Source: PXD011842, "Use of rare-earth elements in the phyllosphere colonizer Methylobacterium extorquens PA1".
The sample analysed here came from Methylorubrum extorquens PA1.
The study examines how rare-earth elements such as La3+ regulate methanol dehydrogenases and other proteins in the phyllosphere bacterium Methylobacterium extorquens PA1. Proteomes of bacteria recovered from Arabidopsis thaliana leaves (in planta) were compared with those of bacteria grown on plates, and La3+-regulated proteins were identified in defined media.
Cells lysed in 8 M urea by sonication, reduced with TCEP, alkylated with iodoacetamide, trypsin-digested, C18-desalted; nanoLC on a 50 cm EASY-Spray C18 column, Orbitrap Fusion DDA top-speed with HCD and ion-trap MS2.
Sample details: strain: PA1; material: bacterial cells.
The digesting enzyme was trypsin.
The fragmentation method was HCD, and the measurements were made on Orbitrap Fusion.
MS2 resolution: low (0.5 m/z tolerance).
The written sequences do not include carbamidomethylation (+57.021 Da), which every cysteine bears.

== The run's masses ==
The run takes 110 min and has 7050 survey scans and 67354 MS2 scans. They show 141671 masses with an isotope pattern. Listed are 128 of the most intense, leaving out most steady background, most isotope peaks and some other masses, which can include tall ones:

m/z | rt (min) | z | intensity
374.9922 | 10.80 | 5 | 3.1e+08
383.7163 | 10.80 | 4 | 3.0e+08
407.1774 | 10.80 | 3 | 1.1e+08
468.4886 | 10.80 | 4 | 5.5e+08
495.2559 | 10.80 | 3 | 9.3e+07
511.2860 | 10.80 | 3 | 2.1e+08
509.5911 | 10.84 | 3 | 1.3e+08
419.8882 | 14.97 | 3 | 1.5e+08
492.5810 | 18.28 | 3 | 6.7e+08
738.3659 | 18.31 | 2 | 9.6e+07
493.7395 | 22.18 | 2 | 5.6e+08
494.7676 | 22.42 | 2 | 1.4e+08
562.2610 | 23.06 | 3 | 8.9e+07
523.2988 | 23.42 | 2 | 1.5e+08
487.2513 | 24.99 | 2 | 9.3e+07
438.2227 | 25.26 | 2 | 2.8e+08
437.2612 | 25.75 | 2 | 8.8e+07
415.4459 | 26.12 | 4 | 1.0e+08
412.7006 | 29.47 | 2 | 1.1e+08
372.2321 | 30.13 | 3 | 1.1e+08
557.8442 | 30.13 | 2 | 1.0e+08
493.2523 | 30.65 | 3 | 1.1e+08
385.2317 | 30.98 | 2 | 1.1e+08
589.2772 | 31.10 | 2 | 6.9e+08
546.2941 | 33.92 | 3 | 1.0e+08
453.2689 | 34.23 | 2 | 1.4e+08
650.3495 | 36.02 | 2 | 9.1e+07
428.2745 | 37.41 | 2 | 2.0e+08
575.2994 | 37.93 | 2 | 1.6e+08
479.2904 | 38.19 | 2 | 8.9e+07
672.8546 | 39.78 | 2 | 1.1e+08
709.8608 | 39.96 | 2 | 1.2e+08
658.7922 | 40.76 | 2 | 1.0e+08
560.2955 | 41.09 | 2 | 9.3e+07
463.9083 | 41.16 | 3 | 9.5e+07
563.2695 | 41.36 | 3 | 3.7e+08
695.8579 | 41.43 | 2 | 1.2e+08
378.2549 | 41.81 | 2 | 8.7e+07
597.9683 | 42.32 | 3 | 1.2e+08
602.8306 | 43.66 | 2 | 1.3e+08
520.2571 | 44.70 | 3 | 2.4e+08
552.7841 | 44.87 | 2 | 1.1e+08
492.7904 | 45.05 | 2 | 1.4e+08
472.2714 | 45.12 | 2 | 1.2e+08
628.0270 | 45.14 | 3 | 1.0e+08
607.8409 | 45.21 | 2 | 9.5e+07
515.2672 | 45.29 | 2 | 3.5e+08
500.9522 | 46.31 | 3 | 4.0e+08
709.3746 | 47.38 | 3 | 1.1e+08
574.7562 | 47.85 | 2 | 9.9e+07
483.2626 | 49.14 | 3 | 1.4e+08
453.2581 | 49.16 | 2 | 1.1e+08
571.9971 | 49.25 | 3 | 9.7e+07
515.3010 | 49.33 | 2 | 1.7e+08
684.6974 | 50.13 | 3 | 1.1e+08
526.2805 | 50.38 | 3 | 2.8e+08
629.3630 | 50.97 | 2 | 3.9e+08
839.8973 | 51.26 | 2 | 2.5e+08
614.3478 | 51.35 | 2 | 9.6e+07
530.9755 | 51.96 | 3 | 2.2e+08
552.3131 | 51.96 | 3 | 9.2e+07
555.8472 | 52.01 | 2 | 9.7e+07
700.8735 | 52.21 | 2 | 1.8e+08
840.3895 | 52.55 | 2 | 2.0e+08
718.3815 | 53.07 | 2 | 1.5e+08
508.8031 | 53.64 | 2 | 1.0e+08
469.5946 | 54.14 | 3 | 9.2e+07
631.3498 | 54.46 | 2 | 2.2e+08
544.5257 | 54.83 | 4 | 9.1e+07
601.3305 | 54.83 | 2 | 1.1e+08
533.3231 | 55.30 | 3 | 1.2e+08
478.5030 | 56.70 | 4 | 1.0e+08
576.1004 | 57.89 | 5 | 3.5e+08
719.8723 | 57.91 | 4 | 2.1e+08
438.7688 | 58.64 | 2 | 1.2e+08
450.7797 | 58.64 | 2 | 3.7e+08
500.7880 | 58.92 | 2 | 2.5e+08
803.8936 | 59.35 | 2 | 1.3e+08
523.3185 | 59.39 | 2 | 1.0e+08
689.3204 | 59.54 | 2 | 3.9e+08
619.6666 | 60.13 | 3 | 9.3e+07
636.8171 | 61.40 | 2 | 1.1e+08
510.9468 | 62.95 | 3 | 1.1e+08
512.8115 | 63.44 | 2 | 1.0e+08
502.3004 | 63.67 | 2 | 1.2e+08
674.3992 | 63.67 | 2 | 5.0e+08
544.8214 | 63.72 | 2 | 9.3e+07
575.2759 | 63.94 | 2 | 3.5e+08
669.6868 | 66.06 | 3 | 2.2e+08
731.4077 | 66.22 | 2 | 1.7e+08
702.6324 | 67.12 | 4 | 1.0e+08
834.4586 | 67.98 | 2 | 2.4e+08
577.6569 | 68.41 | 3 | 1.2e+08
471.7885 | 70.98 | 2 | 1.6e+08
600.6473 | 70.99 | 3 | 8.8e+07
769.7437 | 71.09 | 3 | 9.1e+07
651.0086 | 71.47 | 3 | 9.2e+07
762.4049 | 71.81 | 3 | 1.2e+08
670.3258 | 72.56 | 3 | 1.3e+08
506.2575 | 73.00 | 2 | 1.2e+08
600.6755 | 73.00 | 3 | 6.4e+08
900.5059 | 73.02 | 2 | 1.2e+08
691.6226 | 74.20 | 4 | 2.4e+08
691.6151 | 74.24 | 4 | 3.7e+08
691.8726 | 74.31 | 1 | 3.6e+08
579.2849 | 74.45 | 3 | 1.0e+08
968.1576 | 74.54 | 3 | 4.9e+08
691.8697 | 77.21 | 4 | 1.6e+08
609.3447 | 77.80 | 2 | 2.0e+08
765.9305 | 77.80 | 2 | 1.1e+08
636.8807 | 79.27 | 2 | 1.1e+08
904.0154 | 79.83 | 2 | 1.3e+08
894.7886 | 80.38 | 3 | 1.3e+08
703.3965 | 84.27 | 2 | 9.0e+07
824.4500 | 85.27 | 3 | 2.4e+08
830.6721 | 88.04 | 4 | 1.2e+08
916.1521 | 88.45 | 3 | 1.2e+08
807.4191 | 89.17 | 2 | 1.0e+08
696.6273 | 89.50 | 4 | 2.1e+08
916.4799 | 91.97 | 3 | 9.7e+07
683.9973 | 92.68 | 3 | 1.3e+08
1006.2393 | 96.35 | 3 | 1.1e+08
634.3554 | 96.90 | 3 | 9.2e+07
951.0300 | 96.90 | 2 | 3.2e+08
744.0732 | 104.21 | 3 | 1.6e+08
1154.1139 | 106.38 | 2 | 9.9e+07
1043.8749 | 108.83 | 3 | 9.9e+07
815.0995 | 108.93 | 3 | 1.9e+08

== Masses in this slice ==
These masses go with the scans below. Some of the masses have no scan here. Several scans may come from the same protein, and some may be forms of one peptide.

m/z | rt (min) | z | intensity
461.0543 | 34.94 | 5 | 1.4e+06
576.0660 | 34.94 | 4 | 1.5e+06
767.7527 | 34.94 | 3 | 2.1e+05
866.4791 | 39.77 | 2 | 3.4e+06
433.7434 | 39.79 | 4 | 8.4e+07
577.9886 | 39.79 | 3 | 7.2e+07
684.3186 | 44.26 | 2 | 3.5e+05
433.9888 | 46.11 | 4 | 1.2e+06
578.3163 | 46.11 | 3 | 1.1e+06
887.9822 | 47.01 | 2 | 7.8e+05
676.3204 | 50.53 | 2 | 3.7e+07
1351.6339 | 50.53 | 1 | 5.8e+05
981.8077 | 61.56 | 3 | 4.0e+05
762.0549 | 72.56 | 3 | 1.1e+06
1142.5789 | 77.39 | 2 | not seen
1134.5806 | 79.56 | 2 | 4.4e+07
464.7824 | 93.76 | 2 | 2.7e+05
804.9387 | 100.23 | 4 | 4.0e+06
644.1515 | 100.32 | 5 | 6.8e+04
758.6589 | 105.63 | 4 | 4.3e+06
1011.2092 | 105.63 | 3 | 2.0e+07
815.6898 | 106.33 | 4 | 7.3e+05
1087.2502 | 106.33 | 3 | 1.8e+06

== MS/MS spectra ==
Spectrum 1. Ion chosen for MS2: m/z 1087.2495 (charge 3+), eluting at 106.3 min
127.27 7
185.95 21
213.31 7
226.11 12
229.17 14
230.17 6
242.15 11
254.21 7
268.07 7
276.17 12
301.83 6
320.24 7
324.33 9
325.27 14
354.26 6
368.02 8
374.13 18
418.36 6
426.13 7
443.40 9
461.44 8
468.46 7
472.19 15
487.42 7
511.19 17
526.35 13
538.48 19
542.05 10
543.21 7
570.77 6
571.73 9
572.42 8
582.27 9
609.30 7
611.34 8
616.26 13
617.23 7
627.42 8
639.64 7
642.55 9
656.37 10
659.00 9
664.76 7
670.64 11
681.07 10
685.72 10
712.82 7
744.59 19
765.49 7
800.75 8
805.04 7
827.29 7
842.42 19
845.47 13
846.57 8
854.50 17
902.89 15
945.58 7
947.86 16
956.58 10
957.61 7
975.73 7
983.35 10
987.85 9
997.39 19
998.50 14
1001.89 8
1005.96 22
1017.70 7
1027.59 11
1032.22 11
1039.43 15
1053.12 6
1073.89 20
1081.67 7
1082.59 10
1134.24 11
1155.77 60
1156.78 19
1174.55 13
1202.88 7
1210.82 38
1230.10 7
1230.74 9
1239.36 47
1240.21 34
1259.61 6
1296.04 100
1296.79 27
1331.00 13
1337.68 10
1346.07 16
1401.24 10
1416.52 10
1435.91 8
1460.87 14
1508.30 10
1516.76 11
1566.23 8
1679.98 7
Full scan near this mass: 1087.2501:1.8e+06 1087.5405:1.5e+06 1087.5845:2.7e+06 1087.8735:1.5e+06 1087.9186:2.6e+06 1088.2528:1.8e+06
Fragment matches: none
Match: unassigned

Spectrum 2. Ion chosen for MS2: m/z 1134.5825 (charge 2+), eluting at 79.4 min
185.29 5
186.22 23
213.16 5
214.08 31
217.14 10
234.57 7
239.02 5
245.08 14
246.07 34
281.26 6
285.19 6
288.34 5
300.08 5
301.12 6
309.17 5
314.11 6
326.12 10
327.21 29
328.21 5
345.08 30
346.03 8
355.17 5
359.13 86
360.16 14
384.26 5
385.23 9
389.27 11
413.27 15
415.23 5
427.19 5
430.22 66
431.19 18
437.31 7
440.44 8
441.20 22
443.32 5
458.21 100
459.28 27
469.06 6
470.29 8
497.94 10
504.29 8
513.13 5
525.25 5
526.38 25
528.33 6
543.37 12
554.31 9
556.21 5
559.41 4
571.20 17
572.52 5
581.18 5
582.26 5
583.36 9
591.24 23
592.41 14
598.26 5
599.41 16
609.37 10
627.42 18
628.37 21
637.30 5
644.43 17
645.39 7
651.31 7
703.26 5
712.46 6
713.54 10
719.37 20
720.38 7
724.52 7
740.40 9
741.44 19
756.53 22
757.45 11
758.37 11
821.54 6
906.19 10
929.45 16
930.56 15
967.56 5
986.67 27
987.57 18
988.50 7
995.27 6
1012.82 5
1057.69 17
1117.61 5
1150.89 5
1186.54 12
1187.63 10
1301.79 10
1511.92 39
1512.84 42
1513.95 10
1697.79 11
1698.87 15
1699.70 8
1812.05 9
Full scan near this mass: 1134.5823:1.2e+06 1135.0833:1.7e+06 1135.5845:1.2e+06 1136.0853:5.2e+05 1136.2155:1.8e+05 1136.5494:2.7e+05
Fragment matches:
458.21  b4
359.13  b3
430.22  a4
1512.84  y14 M+1
1511.92  y14
459.28  b4 M+1
986.67  y9
591.24  y5
441.20  b4-NH3
756.53  y14(2+)
628.37  b6
719.37  y6
987.57  y9 M+1
571.20  b5
1057.69  y10
929.45  y8
245.08  b2
360.16  b3 M+1
543.37  a5
1186.54  y11
1697.79  y16
389.27  y3
1301.79  y12
906.19  y17(2+)
1187.63  y11 M+1
217.14  a2
740.40  b7-NH3
554.31  b5-NH3
504.29  y4
720.38  y6 M+1
651.31  y12(2+)
288.34  y2
967.56  b9
1012.82  y19(2+)
Match: IMNVIGEPIDEAGPIQSDTLR (99%)

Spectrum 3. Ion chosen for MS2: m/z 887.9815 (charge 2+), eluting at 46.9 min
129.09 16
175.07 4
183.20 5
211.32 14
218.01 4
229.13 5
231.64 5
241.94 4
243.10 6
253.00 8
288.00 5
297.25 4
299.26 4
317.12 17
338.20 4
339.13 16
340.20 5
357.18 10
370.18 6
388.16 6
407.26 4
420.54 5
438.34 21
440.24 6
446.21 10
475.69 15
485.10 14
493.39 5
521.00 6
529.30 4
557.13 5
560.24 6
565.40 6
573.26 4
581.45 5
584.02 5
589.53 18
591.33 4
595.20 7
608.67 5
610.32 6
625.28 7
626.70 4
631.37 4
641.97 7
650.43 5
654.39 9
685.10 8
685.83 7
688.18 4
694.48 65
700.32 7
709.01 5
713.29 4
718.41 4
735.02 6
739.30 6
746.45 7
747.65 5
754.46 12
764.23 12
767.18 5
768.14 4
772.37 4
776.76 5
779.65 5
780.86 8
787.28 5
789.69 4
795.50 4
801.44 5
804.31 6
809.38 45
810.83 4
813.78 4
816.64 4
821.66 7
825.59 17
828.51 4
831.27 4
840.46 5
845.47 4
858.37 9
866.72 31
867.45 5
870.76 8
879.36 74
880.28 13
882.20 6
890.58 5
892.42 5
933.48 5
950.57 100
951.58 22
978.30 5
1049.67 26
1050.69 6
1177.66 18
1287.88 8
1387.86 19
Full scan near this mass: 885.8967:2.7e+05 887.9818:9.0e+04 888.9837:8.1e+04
Fragment matches:
950.57  y9
879.36  parent-H2O(2+)
694.48  y13(2+)
809.38  y16(2+)
1049.67  y10
951.58  y9 M+1
1387.86  y13
1177.66  y11
589.53  y11(2+)
317.12  b3
825.59  b8
475.69  y9(2+)
485.10  b5
754.46  y7
446.21  y4
370.18  b4-H2O
388.16  b4
175.07  y1
Match: [Carbamyl]-DTGAPIKVPVGHNTLGR (80%)

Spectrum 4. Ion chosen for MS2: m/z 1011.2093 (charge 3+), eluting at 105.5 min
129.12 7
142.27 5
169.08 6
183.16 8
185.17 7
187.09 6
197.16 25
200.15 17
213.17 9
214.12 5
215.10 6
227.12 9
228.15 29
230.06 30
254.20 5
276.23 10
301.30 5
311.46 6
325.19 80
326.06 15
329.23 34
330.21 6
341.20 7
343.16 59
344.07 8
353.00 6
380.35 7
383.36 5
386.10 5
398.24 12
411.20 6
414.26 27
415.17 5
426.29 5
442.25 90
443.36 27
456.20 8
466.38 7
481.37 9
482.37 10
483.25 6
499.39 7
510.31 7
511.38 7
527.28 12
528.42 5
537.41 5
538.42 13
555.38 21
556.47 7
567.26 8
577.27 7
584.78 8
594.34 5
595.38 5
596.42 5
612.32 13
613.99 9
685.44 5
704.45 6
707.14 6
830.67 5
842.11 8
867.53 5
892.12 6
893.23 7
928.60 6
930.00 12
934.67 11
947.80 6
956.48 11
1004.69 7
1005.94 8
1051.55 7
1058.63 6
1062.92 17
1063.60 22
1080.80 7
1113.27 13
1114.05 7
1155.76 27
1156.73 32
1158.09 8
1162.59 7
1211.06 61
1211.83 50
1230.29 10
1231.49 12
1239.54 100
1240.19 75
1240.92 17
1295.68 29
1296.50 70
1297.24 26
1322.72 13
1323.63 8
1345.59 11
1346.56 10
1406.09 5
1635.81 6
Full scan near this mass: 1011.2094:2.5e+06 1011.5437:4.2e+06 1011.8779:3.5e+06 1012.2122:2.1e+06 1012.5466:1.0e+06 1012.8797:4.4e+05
Fragment matches:
1239.54  y22(2+)
442.25  b4
325.19  b3-H2O
1211.06  y21(2+)
343.16  b3
1295.68  y23(2+)
1155.76  y10
414.26  a4
443.36  b4 M+1
197.16  b2-H2O
555.38  b5
1062.92  y18(2+)
612.32  b6
527.28  a5
930.00  b17-H2O(2+)
1345.59  y24(2+)
956.48  y16(2+)
1230.29  y22-H2O(2+)
276.23  y2
556.47  b5 M+1
1635.81  y14
187.09  a2
215.10  b2
1058.63  y9
892.12  y15(2+)
537.41  b5-H2O
594.34  b6-H2O
685.44  y6-H2O
Match: ITQVIGPVVDVQFDDHLPEILNALETR (99%)

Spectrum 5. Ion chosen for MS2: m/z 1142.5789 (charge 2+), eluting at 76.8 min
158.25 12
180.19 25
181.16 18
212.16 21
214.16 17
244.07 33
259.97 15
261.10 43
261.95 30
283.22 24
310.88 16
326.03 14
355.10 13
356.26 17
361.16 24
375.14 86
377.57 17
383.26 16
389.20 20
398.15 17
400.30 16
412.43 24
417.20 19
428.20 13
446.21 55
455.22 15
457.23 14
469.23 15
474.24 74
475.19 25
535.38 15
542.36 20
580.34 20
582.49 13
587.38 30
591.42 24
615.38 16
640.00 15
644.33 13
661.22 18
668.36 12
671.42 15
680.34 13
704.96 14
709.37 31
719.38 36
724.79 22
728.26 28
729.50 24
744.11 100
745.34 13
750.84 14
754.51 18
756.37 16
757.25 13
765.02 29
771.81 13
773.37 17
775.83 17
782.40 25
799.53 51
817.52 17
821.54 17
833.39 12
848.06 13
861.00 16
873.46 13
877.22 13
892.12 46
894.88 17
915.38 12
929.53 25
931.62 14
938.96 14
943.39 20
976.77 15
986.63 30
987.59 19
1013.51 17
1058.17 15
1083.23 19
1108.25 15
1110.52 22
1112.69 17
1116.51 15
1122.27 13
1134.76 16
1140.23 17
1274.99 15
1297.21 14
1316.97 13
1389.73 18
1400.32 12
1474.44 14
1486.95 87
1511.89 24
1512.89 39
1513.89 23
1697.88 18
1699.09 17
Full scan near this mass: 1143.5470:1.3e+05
Compared with scan 2, this peptide measures about 15.99 Da heavier. Recurring here: scan 2's y3, y5, y6, y8, y9, y14 and y16. Moved by the same mass: that scan's b2 to 261.10, b3 to 375.14, b4 to 474.24, b5 to 587.38, b6 to 644.33.
Fragment matches:
375.14  b3
474.24  b4
446.21  a4
261.10  b2
719.38  y6
986.63  y9
587.38  b5
475.19  b4 M+1
929.53  y8
1511.89  y14
591.42  y5
389.20  y3
987.59  y9 M+1
1697.88  y16
773.37  b7
756.37  b7-NH3 or y14(2+)
457.23  b4-NH3
644.33  b6
Match: IM[Oxidation]NVIGEPIDEAGPIQSDTLR (99%)

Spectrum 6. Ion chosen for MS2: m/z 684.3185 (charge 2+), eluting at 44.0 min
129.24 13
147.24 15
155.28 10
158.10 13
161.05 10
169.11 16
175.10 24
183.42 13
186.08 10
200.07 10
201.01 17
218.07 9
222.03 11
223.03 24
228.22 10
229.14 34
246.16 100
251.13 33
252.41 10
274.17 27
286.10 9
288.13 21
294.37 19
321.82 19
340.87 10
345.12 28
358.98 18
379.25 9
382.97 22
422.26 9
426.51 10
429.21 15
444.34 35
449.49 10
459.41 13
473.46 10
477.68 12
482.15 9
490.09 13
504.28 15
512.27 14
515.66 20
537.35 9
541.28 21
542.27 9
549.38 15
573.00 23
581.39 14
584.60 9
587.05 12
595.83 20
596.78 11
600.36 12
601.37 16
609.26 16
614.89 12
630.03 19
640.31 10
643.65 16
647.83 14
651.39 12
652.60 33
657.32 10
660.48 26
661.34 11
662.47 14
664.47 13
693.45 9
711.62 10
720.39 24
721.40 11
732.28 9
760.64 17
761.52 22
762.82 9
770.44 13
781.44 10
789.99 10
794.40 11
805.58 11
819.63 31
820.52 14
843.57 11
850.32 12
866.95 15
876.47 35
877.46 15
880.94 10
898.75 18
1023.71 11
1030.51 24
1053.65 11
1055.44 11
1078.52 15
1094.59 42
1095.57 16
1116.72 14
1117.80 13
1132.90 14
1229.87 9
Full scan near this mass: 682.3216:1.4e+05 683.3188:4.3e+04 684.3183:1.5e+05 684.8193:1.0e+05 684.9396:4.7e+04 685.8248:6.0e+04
Fragment matches:
246.16  a2
1094.59  y10
876.47  y8
444.34  y4
345.12  b3
274.17  b2 or y2
660.48  y6
175.10  y1
761.52  y7
1095.57  y10 M+1
877.46  y8 M+1
661.34  y6 M+1
1023.71  y9
Match: CIAM[Oxidation]DTSEGLVR (99%)

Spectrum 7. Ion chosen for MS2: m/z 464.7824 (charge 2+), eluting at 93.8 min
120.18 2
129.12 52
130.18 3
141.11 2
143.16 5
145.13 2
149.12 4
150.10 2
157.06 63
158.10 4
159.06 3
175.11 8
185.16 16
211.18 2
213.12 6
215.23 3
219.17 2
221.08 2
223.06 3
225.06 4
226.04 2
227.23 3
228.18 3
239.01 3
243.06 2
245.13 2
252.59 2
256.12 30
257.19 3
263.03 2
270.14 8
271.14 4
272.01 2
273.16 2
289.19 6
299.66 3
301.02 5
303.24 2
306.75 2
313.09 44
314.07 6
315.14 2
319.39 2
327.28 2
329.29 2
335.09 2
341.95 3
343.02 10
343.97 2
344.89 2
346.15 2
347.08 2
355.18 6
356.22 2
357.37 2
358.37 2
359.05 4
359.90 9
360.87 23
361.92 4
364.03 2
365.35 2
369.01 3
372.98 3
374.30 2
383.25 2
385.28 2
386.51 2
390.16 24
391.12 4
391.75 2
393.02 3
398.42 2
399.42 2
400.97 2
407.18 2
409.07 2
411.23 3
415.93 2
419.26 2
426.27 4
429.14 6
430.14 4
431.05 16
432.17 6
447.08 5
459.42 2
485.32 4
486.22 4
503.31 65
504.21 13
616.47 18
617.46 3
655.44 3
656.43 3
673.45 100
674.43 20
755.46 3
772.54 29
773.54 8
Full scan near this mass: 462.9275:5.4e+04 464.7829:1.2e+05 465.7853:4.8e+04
Fragment matches:
673.45  y7
157.06  a2
313.09  b4
256.12  b3
674.43  y7 M+1
616.47  y6
185.16  b2
270.14  y3-H2O
175.11  y2
617.46  y6 M+1
656.43  y7-NH3
655.44  y7-H2O
Match: IAAGRTALGV (45%); or ASPSKGLIR (10%)
More than one peptide fits the precursor and some of the fragments.

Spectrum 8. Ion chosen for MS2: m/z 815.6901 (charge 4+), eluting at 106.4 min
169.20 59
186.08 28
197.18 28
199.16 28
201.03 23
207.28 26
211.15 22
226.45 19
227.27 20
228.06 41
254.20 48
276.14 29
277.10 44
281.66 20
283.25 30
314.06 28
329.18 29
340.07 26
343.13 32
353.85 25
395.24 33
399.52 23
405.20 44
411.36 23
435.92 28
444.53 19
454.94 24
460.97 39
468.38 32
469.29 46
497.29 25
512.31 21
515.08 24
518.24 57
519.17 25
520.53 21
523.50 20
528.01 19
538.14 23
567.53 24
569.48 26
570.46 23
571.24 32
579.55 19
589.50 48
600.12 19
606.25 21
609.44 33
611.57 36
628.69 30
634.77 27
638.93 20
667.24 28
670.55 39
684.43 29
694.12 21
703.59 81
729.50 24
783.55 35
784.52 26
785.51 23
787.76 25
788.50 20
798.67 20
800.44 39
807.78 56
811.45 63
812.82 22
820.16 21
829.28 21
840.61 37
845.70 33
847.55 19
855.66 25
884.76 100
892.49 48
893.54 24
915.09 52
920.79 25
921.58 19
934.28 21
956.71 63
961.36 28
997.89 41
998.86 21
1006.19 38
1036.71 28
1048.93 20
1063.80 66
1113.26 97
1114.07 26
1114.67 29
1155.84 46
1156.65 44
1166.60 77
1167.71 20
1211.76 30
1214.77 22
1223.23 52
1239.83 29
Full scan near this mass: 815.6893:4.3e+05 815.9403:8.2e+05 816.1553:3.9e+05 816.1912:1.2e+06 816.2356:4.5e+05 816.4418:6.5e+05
Fragment matches: none
Match: unknown

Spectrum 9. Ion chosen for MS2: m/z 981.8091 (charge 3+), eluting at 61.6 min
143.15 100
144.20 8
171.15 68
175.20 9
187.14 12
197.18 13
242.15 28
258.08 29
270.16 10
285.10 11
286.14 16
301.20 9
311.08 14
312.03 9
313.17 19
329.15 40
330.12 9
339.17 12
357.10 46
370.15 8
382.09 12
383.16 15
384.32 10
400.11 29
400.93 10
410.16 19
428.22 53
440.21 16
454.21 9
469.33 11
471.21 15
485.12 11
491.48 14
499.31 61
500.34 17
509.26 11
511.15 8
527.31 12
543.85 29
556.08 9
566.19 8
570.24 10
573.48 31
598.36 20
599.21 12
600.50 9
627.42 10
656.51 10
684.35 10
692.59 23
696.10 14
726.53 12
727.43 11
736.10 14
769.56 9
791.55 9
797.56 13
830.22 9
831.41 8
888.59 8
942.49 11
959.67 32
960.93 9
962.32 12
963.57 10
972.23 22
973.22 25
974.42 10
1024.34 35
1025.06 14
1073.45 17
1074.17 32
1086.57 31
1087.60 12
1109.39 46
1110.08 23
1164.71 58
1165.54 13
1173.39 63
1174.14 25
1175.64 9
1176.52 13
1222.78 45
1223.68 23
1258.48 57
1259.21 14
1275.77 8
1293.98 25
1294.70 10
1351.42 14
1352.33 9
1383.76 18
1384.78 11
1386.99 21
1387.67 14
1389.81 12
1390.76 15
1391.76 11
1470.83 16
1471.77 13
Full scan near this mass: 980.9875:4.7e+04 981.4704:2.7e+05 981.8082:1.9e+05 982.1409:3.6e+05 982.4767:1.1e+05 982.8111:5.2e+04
Fragment matches: none
Match: no confident match

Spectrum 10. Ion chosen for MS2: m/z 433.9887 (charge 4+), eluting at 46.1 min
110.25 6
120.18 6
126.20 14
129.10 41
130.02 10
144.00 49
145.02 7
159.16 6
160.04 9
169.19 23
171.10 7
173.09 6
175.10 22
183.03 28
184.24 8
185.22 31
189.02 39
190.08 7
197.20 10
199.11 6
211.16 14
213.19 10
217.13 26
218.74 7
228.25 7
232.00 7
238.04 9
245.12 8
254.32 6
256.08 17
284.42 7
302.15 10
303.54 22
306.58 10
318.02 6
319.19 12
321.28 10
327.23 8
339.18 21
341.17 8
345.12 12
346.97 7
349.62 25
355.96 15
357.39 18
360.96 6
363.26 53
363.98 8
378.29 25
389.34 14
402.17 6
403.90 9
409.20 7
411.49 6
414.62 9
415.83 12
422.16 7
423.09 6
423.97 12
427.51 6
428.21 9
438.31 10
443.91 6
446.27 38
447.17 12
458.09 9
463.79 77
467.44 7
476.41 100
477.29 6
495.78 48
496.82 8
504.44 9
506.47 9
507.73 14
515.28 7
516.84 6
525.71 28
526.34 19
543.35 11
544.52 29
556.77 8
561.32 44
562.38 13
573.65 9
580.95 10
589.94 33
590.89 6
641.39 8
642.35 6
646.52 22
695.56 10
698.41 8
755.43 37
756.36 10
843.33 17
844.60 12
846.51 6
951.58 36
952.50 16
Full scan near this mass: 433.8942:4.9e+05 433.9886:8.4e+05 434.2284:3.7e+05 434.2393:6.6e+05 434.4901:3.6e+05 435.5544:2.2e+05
Fragment matches:
476.41  y9(2+)
463.79  y13(3+) or b14(3+)
561.32  y5
189.02  a2
446.27  y4
755.43  y7
951.58  y9
589.94  y11(2+)
217.13  b2
378.29  y7(2+)
175.10  y1
646.52  y12(2+)
256.08  b3-H2O
952.50  y9 M+1
562.38  y5 M+1
345.12  b4
447.17  y4 M+1
543.35  y5-H2O
756.36  y7 M+1
428.21  y8(2+) or y4-H2O
698.41  y6
199.11  b2-H2O
516.84  y10-H2O(2+)
Match: DTGAPIKVPVGHN[Deamidated]TLGR (98%)

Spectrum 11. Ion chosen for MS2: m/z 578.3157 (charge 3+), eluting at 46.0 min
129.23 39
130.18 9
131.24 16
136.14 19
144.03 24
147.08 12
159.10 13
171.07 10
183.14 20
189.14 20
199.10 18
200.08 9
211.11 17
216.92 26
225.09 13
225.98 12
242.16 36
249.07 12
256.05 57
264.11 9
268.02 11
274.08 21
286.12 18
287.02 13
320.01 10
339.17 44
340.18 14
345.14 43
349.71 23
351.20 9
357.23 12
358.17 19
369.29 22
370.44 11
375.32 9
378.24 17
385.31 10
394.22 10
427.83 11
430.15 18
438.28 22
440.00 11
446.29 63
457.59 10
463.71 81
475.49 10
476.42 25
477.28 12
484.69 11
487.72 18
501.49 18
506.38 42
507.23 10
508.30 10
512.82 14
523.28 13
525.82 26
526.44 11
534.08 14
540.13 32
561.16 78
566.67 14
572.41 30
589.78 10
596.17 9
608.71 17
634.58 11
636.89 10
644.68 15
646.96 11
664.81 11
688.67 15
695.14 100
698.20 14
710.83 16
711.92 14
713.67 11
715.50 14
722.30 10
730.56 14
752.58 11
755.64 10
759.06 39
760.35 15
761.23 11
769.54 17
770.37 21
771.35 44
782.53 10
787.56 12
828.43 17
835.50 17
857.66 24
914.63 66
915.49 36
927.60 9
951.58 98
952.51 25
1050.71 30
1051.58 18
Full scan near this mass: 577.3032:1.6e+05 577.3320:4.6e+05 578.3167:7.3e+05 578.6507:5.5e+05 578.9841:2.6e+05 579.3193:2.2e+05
The same neutral mass as scan 10, at another charge and at about the same time. Shared peaks include that scan's y4, y5, y6, y9, y9(2+) and y11(2+).
Fragment matches:
695.14  y13(2+) or b14(2+)
951.58  y9
463.71  y13(3+) or b14(3+)
561.16  y5
446.29  y4
256.05  b3-H2O
345.14  y3 or b4
506.38  y15(3+)
759.06  y15(2+)
540.13  y16(3+)
1050.71  y10
525.82  y10(2+)
476.42  y9(2+)
952.51  y9 M+1
274.08  b3
189.14  a2
199.10  b2-H2O
1051.58  y10 M+1
644.68  b13(2+)
698.20  y6
730.56  y14(2+)
427.83  y8(2+)
782.53  b8
589.78  y11(2+)
Match: DTGAPIKVPVGHN[Deamidated]TLGR (98%)

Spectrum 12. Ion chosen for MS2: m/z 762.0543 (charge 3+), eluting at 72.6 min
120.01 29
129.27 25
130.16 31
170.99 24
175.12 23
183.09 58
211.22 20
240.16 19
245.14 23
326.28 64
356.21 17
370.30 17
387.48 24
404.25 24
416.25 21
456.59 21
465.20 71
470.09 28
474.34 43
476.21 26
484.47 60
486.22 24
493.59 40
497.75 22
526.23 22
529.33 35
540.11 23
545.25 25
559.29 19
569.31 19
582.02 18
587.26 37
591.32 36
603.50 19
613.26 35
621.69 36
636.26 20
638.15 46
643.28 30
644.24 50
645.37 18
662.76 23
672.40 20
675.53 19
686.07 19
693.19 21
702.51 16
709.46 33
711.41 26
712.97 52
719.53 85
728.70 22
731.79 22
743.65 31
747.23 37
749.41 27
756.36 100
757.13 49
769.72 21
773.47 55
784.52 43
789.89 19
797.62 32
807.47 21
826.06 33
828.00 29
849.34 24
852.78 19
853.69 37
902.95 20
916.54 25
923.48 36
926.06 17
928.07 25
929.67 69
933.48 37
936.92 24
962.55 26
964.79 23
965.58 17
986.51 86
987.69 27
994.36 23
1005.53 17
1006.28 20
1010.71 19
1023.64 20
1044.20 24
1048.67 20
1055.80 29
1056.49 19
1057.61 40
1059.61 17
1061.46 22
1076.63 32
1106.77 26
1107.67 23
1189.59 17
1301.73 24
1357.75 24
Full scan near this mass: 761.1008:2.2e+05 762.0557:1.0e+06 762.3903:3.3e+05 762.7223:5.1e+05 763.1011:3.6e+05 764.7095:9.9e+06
Same neutral mass as scan 5, at another charge, but 4 min earlier. The peaks in common include scan 5's b4, b5, b6, b7, y5, y6, y8 and y9.
Fragment matches:
986.51  y9
719.53  y6
929.67  y8
773.47  b7
644.24  b6
474.34  b4
1057.61  y10
587.26  b5
591.32  y5
529.33  y10(2+)
1055.80  b20(2+)
987.69  y9 M+1
1301.73  y12
849.34  y16(2+)
486.22  y4-H2O
175.12  y1
569.31  b5-H2O
645.37  b6 M+1
Match: IM[Oxidation]NVIGEPIDEAGPIQSDTLR (99%)

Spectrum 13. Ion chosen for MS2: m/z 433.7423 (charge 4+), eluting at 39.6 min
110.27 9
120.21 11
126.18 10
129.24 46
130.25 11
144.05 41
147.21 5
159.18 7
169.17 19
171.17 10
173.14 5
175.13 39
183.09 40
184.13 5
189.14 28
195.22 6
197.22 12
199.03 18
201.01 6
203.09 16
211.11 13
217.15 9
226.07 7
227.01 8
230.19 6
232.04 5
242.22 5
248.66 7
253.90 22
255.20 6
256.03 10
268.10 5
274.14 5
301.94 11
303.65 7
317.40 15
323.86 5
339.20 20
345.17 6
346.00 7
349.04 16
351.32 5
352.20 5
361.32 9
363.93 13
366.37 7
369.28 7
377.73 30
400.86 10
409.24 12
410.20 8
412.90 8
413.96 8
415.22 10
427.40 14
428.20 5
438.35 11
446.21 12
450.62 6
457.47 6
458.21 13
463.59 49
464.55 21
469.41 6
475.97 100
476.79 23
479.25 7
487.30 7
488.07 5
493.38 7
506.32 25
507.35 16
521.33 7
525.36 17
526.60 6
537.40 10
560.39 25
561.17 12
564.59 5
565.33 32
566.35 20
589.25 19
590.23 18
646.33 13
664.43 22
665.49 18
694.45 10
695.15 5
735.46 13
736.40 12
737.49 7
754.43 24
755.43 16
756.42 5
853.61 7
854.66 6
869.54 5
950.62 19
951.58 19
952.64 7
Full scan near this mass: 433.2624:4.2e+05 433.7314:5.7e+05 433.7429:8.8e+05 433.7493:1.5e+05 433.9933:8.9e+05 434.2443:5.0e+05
Against scan 11, this peptide measures about 0.99 Da lighter. Recurring here: that scan's b3, y4, y8(2+), y9(2+) and y10(2+).
Fragment matches:
475.97  y9(2+)
463.59  y13(3+) or b14(3+)
175.13  y1
189.14  a2
560.39  y5
754.43  y7
950.62  y9
589.25  y11(2+)
199.03  b2-H2O
525.36  y10(2+)
427.40  y8(2+)
446.21  y4
694.45  b14(2+) or y13(2+)
537.40  b6-H2O
217.15  b2
110.27  imm. H
853.61  y8
232.04  y2
274.14  b3
Match: DTGAPIKVPVGHNTLGR (99%)

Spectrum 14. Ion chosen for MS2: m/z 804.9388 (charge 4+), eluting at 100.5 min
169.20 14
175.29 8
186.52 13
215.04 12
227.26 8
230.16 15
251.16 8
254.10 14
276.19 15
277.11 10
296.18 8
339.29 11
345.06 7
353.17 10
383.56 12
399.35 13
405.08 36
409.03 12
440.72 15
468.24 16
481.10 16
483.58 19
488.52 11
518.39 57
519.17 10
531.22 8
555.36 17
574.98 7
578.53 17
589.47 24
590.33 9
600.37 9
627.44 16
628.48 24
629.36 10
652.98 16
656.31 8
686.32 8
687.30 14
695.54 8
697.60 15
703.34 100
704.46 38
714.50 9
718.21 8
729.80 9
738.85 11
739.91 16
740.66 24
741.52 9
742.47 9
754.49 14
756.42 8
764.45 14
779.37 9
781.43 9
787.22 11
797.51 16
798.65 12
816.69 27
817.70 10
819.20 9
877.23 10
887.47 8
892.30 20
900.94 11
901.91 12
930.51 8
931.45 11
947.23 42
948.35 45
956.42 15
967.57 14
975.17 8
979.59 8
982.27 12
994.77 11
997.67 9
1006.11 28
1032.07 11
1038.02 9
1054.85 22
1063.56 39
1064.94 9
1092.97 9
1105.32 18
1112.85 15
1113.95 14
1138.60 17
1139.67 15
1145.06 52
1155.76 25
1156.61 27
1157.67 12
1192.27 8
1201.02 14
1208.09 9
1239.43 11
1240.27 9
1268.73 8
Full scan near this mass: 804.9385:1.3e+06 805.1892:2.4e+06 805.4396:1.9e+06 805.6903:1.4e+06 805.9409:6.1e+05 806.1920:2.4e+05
Against scan 4, the neutral mass is about 185.12 Da heavier. Recurring here: scan 4's y2, y10, y15(2+), y16(2+) and y22(2+). Shifted by that mass: that scan's b4 to 627.44 (b6 here), b5 to 740.66 (b7 here), b6 to 797.51 (b8 here).
Fragment matches:
703.34  y6
518.39  y4
1145.06  b21(2+)
947.23  y16-H2O(2+)
704.46  y6 M+1
405.08  y3
816.69  y7
1155.76  y10
589.47  y5
740.66  b7
892.30  y15(2+)
627.44  b6
797.51  b8
276.19  y2
1112.85  y19(2+)
956.42  y16(2+)
169.20  b2-NH3
399.35  b8(2+)
1239.43  y22(2+)
817.70  y7 M+1
741.52  b7 M+1
590.33  y5 M+1
1268.73  y11
175.29  y1
718.21  b14(2+)
975.17  b18(2+)
1192.27  b22-H2O(2+)
Match: GKITQVIGPVVDVQFDDHLPEILNALETR (99%)

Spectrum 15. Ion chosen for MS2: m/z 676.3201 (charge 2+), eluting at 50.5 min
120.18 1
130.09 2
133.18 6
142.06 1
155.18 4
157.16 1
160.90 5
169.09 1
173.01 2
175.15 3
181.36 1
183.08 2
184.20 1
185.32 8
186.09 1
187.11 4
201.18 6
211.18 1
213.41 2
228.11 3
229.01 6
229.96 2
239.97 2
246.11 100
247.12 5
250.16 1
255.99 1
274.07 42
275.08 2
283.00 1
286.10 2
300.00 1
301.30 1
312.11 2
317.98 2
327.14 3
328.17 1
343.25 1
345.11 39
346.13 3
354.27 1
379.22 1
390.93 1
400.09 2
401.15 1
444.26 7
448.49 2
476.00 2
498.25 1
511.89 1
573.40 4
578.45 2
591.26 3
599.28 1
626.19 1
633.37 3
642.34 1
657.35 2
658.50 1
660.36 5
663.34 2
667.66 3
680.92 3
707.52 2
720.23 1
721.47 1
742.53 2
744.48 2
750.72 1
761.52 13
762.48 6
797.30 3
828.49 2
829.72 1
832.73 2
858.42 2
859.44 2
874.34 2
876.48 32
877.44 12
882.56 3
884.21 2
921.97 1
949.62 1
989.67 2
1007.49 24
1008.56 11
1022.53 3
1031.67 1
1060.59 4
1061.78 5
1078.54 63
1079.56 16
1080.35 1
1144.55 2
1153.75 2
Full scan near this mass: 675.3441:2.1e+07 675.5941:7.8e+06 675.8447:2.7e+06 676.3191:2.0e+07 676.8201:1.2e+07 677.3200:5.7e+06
Relative to scan 6, the neutral mass is about 16.00 Da lighter. Shared peaks include scan 6's b3, y1, y4, y6, y7 and y8. Moved by the same mass: scan 6's y9 to 1007.49, y10 to 1078.54.
Fragment matches:
246.11  a2
1078.54  y10
274.07  b2 or y2
345.11  b3
876.48  y8
1007.49  y9
1079.56  y10 M+1
761.52  y7
877.44  y8 M+1
1008.56  y9 M+1
185.32  y3-H2O(2+)
444.26  y4
762.48  y7 M+1
133.18  a1
660.36  y6
573.40  y5
175.15  y1
327.14  b3-H2O
591.26  b5
744.48  y7-NH3
Match: CIAMDTSEGLVR (99%)

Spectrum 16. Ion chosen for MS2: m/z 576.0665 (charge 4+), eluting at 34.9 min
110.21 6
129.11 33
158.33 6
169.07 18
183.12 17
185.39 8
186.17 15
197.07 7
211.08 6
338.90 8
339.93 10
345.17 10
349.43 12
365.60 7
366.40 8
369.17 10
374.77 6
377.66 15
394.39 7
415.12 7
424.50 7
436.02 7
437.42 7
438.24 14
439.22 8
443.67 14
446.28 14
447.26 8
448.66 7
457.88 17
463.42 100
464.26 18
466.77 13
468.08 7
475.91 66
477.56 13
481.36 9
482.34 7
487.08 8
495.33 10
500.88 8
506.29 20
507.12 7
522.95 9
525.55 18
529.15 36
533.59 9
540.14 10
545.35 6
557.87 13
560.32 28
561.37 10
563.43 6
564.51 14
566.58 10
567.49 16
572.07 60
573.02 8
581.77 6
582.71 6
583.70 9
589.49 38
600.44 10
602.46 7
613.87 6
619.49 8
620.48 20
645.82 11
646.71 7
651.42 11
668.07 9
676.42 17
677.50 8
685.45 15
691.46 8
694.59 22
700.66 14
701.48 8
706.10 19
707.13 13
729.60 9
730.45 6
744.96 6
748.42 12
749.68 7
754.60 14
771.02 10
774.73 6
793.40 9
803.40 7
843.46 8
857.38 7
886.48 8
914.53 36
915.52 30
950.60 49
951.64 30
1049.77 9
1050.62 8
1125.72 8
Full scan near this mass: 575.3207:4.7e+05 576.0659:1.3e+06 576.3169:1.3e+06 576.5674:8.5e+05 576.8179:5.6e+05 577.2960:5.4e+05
Compared with scan 13, this peptide measures about 569.30 Da heavier. Shared peaks include scan 13's y4, y5, y7, y9, y9(2+), y10(2+) and y11(2+). Shifted by that mass: scan 13's b3 to 843.46 (b8 here).
Fragment matches:
463.42  y13(3+)
475.91  y9(2+)
950.60  y9
589.49  y11(2+)
914.53  b9
951.64  y9 M+1
560.32  y5
694.59  y13(2+)
506.29  b10(2+) or y15(3+)
525.55  y10(2+)
457.88  b9(2+)
676.42  b13(2+)
685.45  b6 or y13-H2O(2+)
186.17  b2
754.60  y7
446.28  y4
349.43  y6(2+)
645.82  y12(2+)
345.17  y3
561.37  y5 M+1
1049.77  y10 or y20-H2O(2+)
843.46  b8
886.48  a9
774.73  b15(2+)
110.21  imm. H
Match: GQEVRDTGAPIKVPVGHNTLGR (99%)

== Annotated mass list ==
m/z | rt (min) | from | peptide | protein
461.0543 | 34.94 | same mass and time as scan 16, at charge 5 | GQEVRDTGAPIKVPVGHNTLGR | atpD
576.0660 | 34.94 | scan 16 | GQEVRDTGAPIKVPVGHNTLGR | atpD
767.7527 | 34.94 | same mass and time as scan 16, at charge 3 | GQEVRDTGAPIKVPVGHNTLGR | atpD
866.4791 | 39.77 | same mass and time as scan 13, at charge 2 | DTGAPIKVPVGHNTLGR | atpD
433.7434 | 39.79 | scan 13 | DTGAPIKVPVGHNTLGR | atpD
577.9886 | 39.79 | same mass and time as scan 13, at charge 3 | DTGAPIKVPVGHNTLGR | atpD
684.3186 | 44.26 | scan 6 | CIAM[Oxidation]DTSEGLVR | atpD
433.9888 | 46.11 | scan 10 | DTGAPIKVPVGHN[Deamidated]TLGR | atpD
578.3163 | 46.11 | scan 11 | DTGAPIKVPVGHN[Deamidated]TLGR | atpD
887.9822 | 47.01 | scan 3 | [Carbamyl]-DTGAPIKVPVGHNTLGR (uncertain) | atpD, if the peptide is right
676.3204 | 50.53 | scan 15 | CIAMDTSEGLVR | atpD
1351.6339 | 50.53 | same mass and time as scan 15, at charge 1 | CIAMDTSEGLVR | atpD
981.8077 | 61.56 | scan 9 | not assigned | -
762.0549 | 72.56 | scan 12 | IM[Oxidation]NVIGEPIDEAGPIQSDTLR | atpD
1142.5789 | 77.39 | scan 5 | IM[Oxidation]NVIGEPIDEAGPIQSDTLR | atpD
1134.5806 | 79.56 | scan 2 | IMNVIGEPIDEAGPIQSDTLR | atpD
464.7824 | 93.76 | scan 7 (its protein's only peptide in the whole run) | IAAGRTALGV (only a guess) | Acyl-CoA/acyl-ACP dehydrogenase (A0AAX3WKY4), if the peptide is right (rests on one peptide)
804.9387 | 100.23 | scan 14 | GKITQVIGPVVDVQFDDHLPEILNALETR | atpD
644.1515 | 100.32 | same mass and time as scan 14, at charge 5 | GKITQVIGPVVDVQFDDHLPEILNALETR | atpD
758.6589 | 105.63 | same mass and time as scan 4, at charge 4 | ITQVIGPVVDVQFDDHLPEILNALETR | atpD
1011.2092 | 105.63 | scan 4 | ITQVIGPVVDVQFDDHLPEILNALETR | atpD
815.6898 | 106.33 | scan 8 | not assigned | -
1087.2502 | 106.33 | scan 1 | not assigned | -

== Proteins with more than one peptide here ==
- Scans 2, 4, 5, 6, 10, 11, 12, 13, 14, 15 and 16: 6 peptides of ATP synthase subunit beta (atpD, A0A1S1P256, Methylorubrum extorquens). These scans cover residues 15-43 and 64-118 of its 485 residues. Scan 3 may belong here too.